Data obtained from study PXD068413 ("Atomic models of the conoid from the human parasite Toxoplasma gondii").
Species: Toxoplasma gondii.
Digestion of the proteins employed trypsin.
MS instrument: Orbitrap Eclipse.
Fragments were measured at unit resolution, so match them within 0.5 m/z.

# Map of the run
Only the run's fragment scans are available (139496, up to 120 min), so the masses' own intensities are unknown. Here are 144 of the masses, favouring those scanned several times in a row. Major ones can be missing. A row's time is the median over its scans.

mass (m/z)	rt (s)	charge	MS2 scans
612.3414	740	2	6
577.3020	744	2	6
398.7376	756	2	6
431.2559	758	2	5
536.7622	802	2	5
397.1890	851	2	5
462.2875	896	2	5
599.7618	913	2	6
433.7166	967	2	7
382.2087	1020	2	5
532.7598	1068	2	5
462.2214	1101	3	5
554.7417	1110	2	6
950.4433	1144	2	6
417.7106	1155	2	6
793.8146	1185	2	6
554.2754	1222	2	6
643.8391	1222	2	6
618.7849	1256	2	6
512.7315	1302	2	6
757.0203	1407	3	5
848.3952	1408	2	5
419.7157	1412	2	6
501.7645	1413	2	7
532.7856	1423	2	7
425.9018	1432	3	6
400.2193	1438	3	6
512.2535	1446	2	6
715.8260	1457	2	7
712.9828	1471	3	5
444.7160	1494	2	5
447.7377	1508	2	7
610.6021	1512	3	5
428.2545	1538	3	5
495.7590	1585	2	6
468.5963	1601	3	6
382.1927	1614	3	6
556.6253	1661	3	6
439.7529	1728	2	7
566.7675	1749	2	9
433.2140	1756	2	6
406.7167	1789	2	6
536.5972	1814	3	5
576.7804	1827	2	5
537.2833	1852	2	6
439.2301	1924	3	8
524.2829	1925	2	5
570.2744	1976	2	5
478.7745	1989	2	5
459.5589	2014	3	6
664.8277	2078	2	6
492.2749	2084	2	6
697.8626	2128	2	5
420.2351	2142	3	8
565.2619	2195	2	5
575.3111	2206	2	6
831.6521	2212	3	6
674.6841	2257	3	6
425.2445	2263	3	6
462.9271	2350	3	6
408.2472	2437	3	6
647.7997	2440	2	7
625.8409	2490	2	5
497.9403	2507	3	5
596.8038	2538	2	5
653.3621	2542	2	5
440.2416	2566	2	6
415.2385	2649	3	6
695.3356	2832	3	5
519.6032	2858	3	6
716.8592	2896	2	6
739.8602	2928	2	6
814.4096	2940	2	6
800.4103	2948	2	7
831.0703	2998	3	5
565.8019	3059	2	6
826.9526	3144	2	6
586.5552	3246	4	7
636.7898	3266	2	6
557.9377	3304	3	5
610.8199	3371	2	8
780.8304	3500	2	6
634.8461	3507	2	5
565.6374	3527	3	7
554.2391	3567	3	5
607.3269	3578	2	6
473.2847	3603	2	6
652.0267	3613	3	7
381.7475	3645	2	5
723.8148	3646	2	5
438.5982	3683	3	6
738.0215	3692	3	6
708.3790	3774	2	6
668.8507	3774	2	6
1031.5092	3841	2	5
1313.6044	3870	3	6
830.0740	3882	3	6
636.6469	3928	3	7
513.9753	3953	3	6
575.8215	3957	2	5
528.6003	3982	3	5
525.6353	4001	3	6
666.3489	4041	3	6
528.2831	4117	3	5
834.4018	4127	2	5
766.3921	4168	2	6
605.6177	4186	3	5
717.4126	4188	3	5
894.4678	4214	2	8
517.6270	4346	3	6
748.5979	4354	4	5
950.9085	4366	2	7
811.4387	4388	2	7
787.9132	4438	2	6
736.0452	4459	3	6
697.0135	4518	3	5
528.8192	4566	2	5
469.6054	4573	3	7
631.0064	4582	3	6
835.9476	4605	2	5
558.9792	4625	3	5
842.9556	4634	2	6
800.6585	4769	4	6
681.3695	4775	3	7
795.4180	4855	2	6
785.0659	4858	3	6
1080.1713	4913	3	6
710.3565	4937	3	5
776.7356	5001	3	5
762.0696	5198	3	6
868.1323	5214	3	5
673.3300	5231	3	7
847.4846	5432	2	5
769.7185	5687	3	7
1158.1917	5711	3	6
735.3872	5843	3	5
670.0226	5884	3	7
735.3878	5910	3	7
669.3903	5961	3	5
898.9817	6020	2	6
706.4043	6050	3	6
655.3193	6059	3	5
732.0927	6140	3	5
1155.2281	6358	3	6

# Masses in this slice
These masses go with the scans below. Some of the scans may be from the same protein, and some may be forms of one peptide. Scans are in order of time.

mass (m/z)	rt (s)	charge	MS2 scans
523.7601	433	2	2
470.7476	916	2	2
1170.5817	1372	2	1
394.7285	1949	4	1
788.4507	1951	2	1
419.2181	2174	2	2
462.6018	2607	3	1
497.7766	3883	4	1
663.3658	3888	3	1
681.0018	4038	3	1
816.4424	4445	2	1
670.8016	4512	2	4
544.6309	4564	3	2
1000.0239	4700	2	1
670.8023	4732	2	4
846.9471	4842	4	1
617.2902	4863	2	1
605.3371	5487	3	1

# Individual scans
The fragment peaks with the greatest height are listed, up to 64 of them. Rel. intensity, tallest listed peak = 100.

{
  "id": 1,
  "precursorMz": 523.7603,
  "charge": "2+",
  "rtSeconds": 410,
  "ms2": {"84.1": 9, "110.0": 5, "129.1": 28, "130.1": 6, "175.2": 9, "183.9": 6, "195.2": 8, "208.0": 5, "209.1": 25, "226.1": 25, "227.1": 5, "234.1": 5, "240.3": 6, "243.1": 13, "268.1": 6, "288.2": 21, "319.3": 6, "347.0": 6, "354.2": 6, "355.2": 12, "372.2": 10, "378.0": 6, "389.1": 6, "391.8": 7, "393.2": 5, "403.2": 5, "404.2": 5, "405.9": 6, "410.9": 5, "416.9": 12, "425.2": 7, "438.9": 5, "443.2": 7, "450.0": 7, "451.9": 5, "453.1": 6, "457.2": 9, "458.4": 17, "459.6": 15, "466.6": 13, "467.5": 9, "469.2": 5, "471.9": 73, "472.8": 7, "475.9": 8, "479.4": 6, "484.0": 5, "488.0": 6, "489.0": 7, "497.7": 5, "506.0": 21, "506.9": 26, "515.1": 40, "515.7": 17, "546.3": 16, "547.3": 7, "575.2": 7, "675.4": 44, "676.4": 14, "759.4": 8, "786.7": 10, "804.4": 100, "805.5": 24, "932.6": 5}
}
Peptide call: NKEEEELR (secure, 99%)
Fragment assignments:
  175.2 y1
  288.2 y2
  546.3 y4
  675.4 y5
  804.4 y6
  932.6 y7
  243.1 b2
  372.2 b3
  759.4 b6
  226.1 b2-NH3
  354.2 b3-H2O
  355.2 b3-NH3
  515.1 precursor-H2O²⁺
  515.7 precursor-NH3²⁺
  547.3 y4 13C
  676.4 y5 13C
  805.5 y6 13C

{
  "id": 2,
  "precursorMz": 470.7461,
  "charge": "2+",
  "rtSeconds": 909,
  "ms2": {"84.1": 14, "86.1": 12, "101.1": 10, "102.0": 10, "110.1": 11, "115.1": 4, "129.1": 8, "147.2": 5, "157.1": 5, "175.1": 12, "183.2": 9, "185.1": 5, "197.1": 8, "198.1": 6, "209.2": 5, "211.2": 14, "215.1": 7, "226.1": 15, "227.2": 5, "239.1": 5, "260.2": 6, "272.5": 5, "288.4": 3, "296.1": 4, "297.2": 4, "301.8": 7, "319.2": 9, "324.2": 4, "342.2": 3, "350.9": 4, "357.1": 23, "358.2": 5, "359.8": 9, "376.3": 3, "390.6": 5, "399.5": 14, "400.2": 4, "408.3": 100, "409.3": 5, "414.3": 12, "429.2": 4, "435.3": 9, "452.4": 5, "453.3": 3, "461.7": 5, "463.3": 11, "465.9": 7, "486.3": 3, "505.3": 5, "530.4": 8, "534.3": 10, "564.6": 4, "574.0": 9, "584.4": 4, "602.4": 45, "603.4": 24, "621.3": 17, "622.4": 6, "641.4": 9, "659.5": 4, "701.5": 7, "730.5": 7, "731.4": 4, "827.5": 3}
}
Peptide call: LPQPADGSR (probable, 85%)
Fragment assignments:
  175.1 y1
  319.2 y3
  505.3 y5
  602.4 y6
  730.5 y7
  827.5 y8
  414.3 y8²⁺
  211.2 b2
  157.1 y1-H2O
  584.4 y6-H2O
  183.2 a2
  408.3 a4
  731.4 y7 13C

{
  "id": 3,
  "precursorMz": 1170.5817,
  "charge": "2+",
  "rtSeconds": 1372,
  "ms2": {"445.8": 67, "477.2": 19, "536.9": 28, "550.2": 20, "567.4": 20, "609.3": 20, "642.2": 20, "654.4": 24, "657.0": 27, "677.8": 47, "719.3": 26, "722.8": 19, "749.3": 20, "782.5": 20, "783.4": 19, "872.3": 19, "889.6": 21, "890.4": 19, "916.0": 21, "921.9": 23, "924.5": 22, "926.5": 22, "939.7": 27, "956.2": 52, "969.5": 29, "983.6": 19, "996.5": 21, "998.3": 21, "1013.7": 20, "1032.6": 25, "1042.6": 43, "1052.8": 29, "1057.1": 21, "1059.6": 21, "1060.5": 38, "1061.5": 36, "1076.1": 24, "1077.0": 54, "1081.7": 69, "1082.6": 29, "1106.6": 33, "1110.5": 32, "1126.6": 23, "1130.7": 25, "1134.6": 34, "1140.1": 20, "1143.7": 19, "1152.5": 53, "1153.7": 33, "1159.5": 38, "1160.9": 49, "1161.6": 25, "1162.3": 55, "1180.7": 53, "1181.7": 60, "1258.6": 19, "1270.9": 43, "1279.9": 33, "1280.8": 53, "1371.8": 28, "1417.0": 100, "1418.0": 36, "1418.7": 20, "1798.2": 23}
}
Peptide call: KANNDNEHHVVLSVQSYQTR as its M+1 isotope (probable, 95%); KANNDNEHHVVLSVQ[Deamidated]SYQTR (outside chance, 5%)
Deamidation and a 13C precursor both add about 1 Da.
Fragment assignments (best match):
  567.4 y4
  654.4 y5
  782.5 y6
  1081.7 y9
  1180.7 y10
  1279.9 y11
  1417.0 y12
  1013.7 y17²⁺
  1060.5 b9
  1159.5 b10
  1258.6 b11
  1371.8 b12
  1042.6 b9-H2O
  1032.6 a9 or b18²⁺
  1160.9 precursor-H2O²⁺
  1082.6 y9 13C
  1418.0 y12 13C

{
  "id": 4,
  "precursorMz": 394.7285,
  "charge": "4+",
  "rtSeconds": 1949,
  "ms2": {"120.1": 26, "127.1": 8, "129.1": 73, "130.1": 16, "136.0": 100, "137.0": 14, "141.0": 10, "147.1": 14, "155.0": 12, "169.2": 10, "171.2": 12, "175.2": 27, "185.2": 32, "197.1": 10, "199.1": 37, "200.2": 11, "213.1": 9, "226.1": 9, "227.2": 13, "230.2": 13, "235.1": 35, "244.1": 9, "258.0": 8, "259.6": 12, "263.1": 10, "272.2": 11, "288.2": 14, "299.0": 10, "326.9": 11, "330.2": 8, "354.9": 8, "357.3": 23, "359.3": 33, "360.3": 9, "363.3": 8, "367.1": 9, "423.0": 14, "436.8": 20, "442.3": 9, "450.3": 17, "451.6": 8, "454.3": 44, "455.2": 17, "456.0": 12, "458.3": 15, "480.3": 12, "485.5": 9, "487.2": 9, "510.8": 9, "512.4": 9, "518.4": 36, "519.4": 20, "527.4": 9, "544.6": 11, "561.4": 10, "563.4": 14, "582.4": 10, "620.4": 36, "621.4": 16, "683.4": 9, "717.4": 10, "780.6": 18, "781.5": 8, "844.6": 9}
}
Peptide call: YVLLKDPTKPVM[Oxidation]R (secure, 99%)
Fragment assignments:
  175.2 y1
  518.4 y4
  844.6 y7
  423.0 y7²⁺
  480.3 y8²⁺
  544.6 y9²⁺
  363.3 y9³⁺
  263.1 b2
  235.1 a2
  136.0 Y immonium

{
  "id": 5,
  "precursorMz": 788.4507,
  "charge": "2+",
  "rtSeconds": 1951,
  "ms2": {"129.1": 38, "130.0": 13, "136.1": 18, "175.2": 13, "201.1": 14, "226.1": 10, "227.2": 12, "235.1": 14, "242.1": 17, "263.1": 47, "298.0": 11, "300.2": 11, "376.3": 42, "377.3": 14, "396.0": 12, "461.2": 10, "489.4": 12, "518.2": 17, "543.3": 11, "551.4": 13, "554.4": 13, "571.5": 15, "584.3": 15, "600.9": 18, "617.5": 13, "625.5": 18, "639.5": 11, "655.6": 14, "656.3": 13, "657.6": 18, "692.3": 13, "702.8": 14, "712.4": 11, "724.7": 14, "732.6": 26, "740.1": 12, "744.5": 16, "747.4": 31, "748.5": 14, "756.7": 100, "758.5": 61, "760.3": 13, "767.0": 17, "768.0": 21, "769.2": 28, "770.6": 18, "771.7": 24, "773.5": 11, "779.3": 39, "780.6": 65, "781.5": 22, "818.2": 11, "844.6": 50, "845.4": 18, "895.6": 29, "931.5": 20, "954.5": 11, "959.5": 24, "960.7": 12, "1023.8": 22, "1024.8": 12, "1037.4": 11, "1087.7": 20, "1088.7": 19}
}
The same neutral mass as scan 4, in a different charge state and at about the same time. Recurring here: scan 4's b2, y1, y4 and y7.
Peptide call: YVLLKDPTKPVM[Oxidation]R (secure, 99%)
Fragment assignments:
  175.2 y1
  518.2 y4
  747.4 y6
  844.6 y7
  959.5 y8
  1087.7 y9
  600.9 y10²⁺
  657.6 y11²⁺
  263.1 b2
  376.3 b3
  489.4 b4
  617.5 b5
  732.6 b6
  779.3 precursor-H2O²⁺
  377.3 b3 13C
  748.5 y6 13C
  845.4 y7 13C
  960.7 y8 13C

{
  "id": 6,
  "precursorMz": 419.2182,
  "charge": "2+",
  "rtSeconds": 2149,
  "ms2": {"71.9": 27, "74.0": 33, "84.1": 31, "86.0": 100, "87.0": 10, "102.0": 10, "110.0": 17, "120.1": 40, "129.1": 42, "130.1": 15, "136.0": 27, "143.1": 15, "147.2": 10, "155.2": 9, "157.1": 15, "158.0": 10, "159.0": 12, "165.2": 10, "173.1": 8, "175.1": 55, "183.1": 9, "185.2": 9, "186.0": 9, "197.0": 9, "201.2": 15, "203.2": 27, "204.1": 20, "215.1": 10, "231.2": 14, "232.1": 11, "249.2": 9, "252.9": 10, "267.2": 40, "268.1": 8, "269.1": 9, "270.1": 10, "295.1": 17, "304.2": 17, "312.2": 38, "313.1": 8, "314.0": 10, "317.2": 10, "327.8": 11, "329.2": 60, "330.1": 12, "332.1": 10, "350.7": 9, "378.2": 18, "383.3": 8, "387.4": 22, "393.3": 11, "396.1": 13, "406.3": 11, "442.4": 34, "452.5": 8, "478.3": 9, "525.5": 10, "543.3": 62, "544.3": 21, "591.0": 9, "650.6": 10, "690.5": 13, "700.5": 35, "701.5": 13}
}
Peptide call: M[Oxidation]FTIPGR (secure, 99%)
Fragment assignments:
  175.1 y1
  329.2 y3
  442.4 y4
  543.3 y5
  690.5 y6
  295.1 b2
  396.1 b3
  157.1 y1-H2O
  215.1 y2-NH3
  312.2 y3-NH3
  378.2 b3-H2O
  267.2 a2
  86.0 L/I immonium
  544.3 y5 13C

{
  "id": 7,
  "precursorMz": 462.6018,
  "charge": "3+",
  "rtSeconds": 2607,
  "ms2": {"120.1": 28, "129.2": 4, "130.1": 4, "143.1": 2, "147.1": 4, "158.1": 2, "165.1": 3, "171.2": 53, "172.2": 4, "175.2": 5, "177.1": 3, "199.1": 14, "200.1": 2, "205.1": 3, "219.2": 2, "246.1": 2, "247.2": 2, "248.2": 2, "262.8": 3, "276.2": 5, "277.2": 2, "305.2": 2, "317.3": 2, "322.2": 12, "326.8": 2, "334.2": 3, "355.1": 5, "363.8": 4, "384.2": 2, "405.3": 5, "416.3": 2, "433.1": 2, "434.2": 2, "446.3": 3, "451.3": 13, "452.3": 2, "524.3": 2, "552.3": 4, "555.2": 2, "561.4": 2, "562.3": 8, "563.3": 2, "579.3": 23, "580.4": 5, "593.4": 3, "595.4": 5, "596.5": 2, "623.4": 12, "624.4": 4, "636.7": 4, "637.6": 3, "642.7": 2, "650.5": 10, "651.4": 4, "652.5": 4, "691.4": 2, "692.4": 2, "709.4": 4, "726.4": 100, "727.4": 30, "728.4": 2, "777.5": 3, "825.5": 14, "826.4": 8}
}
Peptide call: LNRPAALGFEAVK (probable, 90%)
Fragment assignments:
  147.1 y1
  246.1 y2
  446.3 y4
  593.4 y5
  650.5 y6
  384.2 b3
  552.3 b5
  623.4 b6
  129.2 y1-H2O
  120.1 F immonium
  624.4 b6 13C
  651.4 y6 13C

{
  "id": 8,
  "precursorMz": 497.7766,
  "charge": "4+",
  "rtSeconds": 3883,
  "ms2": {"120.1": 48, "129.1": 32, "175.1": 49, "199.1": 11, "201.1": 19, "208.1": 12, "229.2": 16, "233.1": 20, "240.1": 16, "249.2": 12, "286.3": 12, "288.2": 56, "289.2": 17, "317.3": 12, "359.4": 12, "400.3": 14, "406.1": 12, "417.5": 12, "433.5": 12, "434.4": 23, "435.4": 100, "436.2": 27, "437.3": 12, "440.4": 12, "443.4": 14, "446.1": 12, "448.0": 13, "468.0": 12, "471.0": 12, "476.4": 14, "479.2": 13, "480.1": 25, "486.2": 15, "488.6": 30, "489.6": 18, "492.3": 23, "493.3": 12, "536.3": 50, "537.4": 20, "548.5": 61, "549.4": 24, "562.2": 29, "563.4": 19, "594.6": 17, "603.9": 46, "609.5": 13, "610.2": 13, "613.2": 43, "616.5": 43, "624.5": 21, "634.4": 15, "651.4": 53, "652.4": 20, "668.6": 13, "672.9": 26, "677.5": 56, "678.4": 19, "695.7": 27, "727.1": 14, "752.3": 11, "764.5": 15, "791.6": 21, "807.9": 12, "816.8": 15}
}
Peptide call: VEKELGDRPVTLDTFLR (secure, 99%)
Fragment assignments:
  175.1 y1
  288.2 y2
  435.4 y3
  536.3 y4
  651.4 y5
  764.5 y6
  609.5 y10²⁺
  695.7 y12²⁺
  752.3 y13²⁺
  229.2 b2
  486.2 b4
  613.2 b11²⁺
  727.1 b13²⁺
  634.4 y5-NH3
  603.9 b11-H2O²⁺
  201.1 a2
  120.1 F immonium
  436.2 y3 13C
  537.4 y4 13C
  652.4 y5 13C

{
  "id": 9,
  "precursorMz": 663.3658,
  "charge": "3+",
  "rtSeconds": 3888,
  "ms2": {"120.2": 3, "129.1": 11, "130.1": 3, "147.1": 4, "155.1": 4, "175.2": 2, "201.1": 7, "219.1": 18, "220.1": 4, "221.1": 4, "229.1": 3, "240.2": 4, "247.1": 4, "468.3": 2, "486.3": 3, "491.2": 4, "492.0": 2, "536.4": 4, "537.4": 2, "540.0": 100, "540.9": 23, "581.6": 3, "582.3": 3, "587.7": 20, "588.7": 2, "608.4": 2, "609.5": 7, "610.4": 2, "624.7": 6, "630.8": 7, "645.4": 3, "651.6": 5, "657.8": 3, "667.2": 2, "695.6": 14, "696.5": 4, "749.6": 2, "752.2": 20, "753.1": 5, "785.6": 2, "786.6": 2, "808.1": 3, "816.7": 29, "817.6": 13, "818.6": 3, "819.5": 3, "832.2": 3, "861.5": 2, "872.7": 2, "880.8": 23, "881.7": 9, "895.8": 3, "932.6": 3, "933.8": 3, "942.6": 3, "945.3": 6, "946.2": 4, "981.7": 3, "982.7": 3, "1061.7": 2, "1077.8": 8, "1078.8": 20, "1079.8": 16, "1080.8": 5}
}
Same neutral mass as scan 8, in a different charge state and at about the same time. Recurring here: that scan's b2, b4, y1, y4, y10²⁺, y12²⁺ and y13²⁺.
Peptide call: VEKELGDRPVTLDTFLR (secure, 99%)
Fragment assignments:
  175.2 y1
  536.4 y4
  1061.7 y9
  609.5 y10²⁺
  695.6 y12²⁺
  752.2 y13²⁺
  816.7 y14²⁺
  880.8 y15²⁺
  587.7 y15³⁺
  945.3 y16²⁺
  229.1 b2
  486.3 b4
  582.3 b5-NH3
  201.1 a2
  120.2 F immonium
  537.4 y4 13C

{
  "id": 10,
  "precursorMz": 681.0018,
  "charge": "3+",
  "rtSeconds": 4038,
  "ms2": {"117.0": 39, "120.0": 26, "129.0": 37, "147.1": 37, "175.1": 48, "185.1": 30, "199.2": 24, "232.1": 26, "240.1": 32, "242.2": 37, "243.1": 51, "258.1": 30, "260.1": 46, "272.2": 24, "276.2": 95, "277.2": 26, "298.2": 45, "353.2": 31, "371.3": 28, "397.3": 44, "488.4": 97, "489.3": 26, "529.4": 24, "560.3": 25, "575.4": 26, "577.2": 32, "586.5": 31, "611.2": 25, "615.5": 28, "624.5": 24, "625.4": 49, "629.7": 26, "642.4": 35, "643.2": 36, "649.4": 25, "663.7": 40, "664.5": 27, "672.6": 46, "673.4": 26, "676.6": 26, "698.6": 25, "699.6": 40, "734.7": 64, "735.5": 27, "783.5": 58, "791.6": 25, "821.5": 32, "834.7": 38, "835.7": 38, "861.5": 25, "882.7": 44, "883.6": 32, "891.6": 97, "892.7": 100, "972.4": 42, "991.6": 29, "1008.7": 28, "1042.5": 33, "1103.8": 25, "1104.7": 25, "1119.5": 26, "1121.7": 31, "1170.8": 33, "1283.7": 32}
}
Peptide call: VC[Carbamidomethyl]NSLALLQC[Carbamidomethyl]VASHPDTR (secure, 99%)
Fragment assignments:
  175.1 y1
  276.2 y2
  488.4 y4
  625.4 y5
  783.5 y7
  1042.5 y9
  1283.7 y11
  642.4 y11²⁺
  734.7 y13²⁺
  834.7 y15²⁺
  891.6 y16²⁺
  260.1 b2
  629.7 b11²⁺
  242.2 b2-H2O
  232.1 a2
  489.3 y4 13C

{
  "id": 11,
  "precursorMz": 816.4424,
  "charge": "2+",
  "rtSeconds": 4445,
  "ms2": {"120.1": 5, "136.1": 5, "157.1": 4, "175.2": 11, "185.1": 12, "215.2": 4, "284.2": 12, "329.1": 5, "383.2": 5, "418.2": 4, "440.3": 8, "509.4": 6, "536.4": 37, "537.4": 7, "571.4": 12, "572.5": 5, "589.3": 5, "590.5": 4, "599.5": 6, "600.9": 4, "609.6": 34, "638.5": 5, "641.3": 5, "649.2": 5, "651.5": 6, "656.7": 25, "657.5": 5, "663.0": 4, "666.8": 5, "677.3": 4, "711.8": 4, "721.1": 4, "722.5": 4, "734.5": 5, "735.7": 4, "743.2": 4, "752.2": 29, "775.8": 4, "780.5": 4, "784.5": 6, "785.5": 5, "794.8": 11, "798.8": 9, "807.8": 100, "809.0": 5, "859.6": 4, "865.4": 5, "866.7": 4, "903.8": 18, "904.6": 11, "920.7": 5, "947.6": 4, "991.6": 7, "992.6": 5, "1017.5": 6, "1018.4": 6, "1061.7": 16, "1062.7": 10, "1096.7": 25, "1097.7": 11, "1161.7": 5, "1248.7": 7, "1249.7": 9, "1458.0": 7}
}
Compared with scan 9, this peptide measures about 356.21 Da lighter. The peaks in common include that scan's y1, y4, y9, y10²⁺ and y13²⁺.
Peptide call: ELGDRPVTLDTFLR (secure, 99%)
Fragment assignments:
  175.2 y1
  536.4 y4
  1061.7 y9
  609.6 y10²⁺
  752.2 y13²⁺
  571.4 b5
  1096.7 b10
  1458.0 b13
  947.6 y8-NH3
  215.2 a2
  807.8 precursor-H2O²⁺
  120.1 F immonium
  537.4 y4 13C
  572.5 b5 13C
  1062.7 y9 13C
  1097.7 b10 13C

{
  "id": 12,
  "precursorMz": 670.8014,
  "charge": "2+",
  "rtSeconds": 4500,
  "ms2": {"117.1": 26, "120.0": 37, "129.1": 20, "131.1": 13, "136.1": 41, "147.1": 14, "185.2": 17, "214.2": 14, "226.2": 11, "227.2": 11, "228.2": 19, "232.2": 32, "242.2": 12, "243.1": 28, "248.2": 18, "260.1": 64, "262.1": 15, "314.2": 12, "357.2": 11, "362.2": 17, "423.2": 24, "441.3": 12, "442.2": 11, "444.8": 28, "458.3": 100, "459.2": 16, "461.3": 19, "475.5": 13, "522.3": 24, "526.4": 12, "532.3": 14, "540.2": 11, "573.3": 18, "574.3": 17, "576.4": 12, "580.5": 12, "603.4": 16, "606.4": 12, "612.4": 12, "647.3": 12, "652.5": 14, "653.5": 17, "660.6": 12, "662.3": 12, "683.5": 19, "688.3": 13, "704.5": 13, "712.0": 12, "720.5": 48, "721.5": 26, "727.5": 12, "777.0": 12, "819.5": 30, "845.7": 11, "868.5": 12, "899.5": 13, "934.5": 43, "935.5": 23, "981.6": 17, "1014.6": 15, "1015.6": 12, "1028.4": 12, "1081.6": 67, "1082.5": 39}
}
Peptide call: VC[Carbamidomethyl]FDVFDPEGR (secure, 99%)
Fragment assignments:
  458.3 y4
  573.3 y5
  720.5 y6
  819.5 y7
  934.5 y8
  1081.6 y9
  260.1 b2
  522.3 b4
  214.2 y2-H2O
  441.3 y4-NH3
  242.2 b2-H2O
  603.4 b5-H2O
  232.2 y2 or a2
  120.0 F immonium
  459.2 y4 13C
  721.5 y6 13C
  935.5 y8 13C
  1082.5 y9 13C

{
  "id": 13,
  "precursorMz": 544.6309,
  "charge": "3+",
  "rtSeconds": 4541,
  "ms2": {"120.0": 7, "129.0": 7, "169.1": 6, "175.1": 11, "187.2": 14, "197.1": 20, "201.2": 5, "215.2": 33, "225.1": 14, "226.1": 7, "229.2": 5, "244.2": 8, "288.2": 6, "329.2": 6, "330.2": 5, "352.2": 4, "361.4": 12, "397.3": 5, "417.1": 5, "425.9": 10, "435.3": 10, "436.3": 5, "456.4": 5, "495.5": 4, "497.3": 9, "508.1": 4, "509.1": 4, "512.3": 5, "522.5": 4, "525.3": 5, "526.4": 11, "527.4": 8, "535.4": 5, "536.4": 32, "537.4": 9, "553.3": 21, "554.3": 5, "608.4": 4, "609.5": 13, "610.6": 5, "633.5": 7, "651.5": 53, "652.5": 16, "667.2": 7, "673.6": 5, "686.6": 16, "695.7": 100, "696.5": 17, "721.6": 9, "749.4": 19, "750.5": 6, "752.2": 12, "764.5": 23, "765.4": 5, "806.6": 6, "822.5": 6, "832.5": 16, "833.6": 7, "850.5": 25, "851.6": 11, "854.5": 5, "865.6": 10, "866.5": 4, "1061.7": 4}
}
The same neutral mass as scan 11, at another charge, but 2 min later. Recurring here: scan 11's y1, y4, y9, y10²⁺ and y13²⁺.
Peptide call: ELGDRPVTLDTFLR (secure, 99%)
Fragment assignments:
  175.1 y1
  288.2 y2
  536.4 y4
  651.5 y5
  764.5 y6
  865.6 y7
  1061.7 y9
  609.5 y10²⁺
  667.2 y11²⁺
  695.7 y12²⁺
  752.2 y13²⁺
  633.5 y5-H2O
  686.6 y12-H2O²⁺
  397.3 b4-H2O
  553.3 b5-H2O
  749.4 b7-H2O
  850.5 b8-H2O
  425.9 b8-H2O²⁺
  215.2 a2
  537.4 y4 13C
  652.5 y5 13C
  765.4 y6 13C
  851.6 b8-H2O 13C
  866.5 y7 13C

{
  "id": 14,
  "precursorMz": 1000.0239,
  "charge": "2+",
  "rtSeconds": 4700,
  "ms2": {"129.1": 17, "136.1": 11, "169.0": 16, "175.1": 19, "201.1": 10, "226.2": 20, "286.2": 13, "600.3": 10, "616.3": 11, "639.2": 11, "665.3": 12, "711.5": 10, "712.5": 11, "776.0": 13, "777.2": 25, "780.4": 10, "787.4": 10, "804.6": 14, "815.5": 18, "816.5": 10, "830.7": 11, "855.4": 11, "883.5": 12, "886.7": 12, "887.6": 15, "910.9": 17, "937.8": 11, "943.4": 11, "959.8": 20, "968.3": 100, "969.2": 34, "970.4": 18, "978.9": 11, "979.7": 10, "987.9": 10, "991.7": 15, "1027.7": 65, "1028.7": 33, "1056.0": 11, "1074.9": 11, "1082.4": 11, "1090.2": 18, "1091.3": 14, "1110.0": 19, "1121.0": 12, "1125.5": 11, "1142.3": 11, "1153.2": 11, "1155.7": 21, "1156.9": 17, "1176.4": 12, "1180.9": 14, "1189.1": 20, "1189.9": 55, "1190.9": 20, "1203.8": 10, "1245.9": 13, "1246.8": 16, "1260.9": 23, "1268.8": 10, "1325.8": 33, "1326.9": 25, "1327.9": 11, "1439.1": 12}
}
Peptide call: DLGM[Oxidation]QIGLKPDNAWGIVR (probable, 90%)
Fragment assignments:
  175.1 y1
  815.5 y7
  1027.7 y9
  1155.7 y10
  1268.8 y11
  1325.8 y12
  286.2 b3
  201.1 a2
  1028.7 y9 13C
  1156.9 y10 13C
  1326.9 y12 13C

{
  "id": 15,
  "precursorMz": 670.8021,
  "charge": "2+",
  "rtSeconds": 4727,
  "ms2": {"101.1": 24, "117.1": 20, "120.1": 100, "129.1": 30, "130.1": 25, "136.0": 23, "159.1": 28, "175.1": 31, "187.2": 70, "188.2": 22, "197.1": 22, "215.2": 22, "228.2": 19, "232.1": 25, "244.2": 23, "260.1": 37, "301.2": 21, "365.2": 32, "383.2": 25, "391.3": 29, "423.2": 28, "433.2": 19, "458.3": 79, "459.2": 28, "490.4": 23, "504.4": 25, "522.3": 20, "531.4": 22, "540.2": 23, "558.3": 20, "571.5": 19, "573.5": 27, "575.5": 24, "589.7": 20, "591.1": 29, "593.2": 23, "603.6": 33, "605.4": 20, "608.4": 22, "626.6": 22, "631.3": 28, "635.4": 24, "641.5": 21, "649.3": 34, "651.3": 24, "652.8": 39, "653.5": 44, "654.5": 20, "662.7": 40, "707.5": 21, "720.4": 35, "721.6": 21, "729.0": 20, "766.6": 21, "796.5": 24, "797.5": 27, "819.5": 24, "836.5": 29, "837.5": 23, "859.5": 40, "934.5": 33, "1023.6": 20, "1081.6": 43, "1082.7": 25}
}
The same precursor as scan 12, but 4 min later. The peaks in common include scan 12's b2, b4, y4, y5, y6, y7, y8 and y9.
Peptide call: VC[Carbamidomethyl]FDVFDPEGR (secure, 99%)
Fragment assignments:
  175.1 y1
  458.3 y4
  573.5 y5
  720.4 y6
  819.5 y7
  934.5 y8
  1081.6 y9
  260.1 b2
  522.3 b4
  215.2 y2-NH3
  504.4 b4-H2O
  232.1 y2 or a2
  662.7 precursor-NH3²⁺
  120.1 F immonium
  459.2 y4 13C
  721.6 y6 13C
  1082.7 y9 13C

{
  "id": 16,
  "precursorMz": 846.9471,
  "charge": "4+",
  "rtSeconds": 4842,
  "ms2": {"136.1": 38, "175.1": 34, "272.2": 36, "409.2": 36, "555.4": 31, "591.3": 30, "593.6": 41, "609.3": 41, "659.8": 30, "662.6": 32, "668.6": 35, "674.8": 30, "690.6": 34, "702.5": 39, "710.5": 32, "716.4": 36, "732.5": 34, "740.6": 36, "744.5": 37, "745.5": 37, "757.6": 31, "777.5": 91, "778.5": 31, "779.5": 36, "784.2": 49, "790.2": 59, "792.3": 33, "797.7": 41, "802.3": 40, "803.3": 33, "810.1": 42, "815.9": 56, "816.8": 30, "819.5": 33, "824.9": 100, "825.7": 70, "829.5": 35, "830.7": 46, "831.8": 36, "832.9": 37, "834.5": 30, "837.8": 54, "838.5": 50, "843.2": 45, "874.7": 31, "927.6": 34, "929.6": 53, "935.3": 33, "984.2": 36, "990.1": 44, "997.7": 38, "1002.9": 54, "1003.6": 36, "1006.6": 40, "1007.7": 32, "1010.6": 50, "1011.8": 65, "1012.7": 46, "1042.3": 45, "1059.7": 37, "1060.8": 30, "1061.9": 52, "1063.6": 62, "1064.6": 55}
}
Peptide call: QQLLVKGEEPVKFSPPPFVEAGDNPASIAYR as its M+1 isotope (probable, 90%)
Fragment assignments:
  175.1 y1
  409.2 y3
  609.3 y5
  777.5 y7
  1006.6 y9
  1063.6 y10
  710.5 b6
  1011.8 b18²⁺
  674.8 b18³⁺
  136.1 Y immonium
  778.5 y7 13C
  1007.7 y9 13C

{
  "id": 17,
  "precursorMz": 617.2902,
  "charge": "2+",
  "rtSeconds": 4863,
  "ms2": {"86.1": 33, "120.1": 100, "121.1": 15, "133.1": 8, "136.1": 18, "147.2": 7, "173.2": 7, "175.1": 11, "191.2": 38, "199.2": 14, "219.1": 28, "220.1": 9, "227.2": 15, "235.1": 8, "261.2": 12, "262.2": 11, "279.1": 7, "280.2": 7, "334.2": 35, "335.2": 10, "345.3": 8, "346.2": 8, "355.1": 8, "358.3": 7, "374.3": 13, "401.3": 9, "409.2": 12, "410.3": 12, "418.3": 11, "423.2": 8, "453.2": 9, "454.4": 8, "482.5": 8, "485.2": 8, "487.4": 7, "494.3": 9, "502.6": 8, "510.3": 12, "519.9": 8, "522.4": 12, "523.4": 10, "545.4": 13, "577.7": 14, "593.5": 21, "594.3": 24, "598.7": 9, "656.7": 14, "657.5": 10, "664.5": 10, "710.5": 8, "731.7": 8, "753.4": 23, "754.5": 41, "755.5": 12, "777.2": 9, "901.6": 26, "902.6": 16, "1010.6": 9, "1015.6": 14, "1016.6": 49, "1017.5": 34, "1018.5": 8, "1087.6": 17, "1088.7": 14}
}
Peptide call: FADFC[Carbamidomethyl]AIFSR (secure, 99%)
Fragment assignments:
  175.1 y1
  409.2 y3
  522.4 y4
  593.5 y5
  753.4 y6
  1015.6 y8
  219.1 b2
  334.2 b3
  191.2 a2
  453.2 a4
  86.1 L/I immonium

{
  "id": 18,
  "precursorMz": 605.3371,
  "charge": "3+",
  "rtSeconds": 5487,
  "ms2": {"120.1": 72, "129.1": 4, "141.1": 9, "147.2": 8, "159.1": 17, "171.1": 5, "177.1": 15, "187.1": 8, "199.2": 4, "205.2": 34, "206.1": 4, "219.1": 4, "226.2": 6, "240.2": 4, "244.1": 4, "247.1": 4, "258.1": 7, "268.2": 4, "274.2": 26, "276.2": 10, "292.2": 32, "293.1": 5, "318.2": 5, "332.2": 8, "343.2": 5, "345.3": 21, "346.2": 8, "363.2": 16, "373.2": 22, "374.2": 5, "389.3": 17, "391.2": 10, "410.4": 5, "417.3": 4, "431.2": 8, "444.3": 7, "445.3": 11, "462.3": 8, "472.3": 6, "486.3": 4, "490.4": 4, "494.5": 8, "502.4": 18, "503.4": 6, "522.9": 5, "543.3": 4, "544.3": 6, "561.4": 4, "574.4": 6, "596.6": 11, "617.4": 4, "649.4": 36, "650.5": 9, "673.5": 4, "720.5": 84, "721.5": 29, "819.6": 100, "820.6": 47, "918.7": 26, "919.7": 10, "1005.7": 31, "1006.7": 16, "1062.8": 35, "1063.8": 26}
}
Peptide call: TGGTGGGKSRQPIN[Deamidated]IITR (favoured, 65%); TGGTGGGKSRQPINIITR as its M+1 isotope (outside chance, 10%); TGGTGGGKSRQ[Deamidated]PINIITR (outside chance, 5%)
Fragment assignments (best match):
  276.2 y2
  389.3 y3
  502.4 y4
  617.4 y5
  159.1 b2
  431.2 b6
  258.1 y2-H2O
  819.6 y16-H2O²⁺
  141.1 b2-H2O
  503.4 y4 13C

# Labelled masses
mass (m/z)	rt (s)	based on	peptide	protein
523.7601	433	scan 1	NKEEEELR	Eukaryotic translation initiation factor 3 subunit 7, putative (A0A125YUR1)
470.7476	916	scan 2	LPQPADGSR	Eukaryotic translation initiation factor 3 subunit 7, putative (A0A125YUR1)
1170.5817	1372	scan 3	KANNDNEHHVVLSVQSYQTR as its M+1 isotope	Eukaryotic translation initiation factor 3 subunit 7, putative (A0A125YUR1)
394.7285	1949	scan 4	YVLLKDPTKPVM[Oxidation]R	Eukaryotic translation initiation factor 3 subunit 7, putative (A0A125YUR1)
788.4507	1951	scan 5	YVLLKDPTKPVM[Oxidation]R	Eukaryotic translation initiation factor 3 subunit 7, putative (A0A125YUR1)
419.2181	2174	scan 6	M[Oxidation]FTIPGR	Eukaryotic translation initiation factor 3 subunit 7, putative (A0A125YUR1)
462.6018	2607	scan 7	LNRPAALGFEAVK	Eukaryotic translation initiation factor 3 subunit 7, putative (A0A125YUR1)
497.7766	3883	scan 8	VEKELGDRPVTLDTFLR	Calmodulin (A0A125YWI5)
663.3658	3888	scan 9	VEKELGDRPVTLDTFLR	Calmodulin (A0A125YWI5)
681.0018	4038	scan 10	VC[Carbamidomethyl]NSLALLQC[Carbamidomethyl]VASHPDTR	Cell differentiation protein RCD1 (A0A125YIK8)
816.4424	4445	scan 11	ELGDRPVTLDTFLR	Calmodulin (A0A125YWI5)
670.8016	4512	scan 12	VC[Carbamidomethyl]FDVFDPEGR	Calmodulin (A0A125YWI5)
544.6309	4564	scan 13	ELGDRPVTLDTFLR	Calmodulin (A0A125YWI5)
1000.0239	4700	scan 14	DLGM[Oxidation]QIGLKPDNAWGIVR	Eukaryotic translation initiation factor 3 subunit 7, putative (A0A125YUR1)
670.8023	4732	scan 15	VC[Carbamidomethyl]FDVFDPEGR	Calmodulin (A0A125YWI5)
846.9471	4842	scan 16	QQLLVKGEEPVKFSPPPFVEAGDNPASIAYR as its M+1 isotope	Eukaryotic translation initiation factor 3 subunit 7, putative (A0A125YUR1)
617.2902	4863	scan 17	FADFC[Carbamidomethyl]AIFSR	Calmodulin (A0A125YWI5)
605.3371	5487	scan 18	TGGTGGGKSRQPIN[Deamidated]IITR (modification uncertain)	Eukaryotic translation initiation factor 3 subunit 7, putative (A0A125YUR1)

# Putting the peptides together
- Scans 1, 2, 3, 4, 5, 6, 7, 14, 16 and 18: 9 peptides of Eukaryotic translation initiation factor 3 subunit 7, putative (TGME49_317720, A0A125YUR1). These scans cover residues 135-142, 328-340, 347-377, 380-404, 411-419, 512-549 and 563-575 of its 609 residues.
- Scans 8, 9, 11, 12, 13, 15 and 17: 4 peptides of Calmodulin (TGME49_226040, A0A125YWI5). These scans cover residues 47-63, 106-116 and 157-166 of its 169 residues.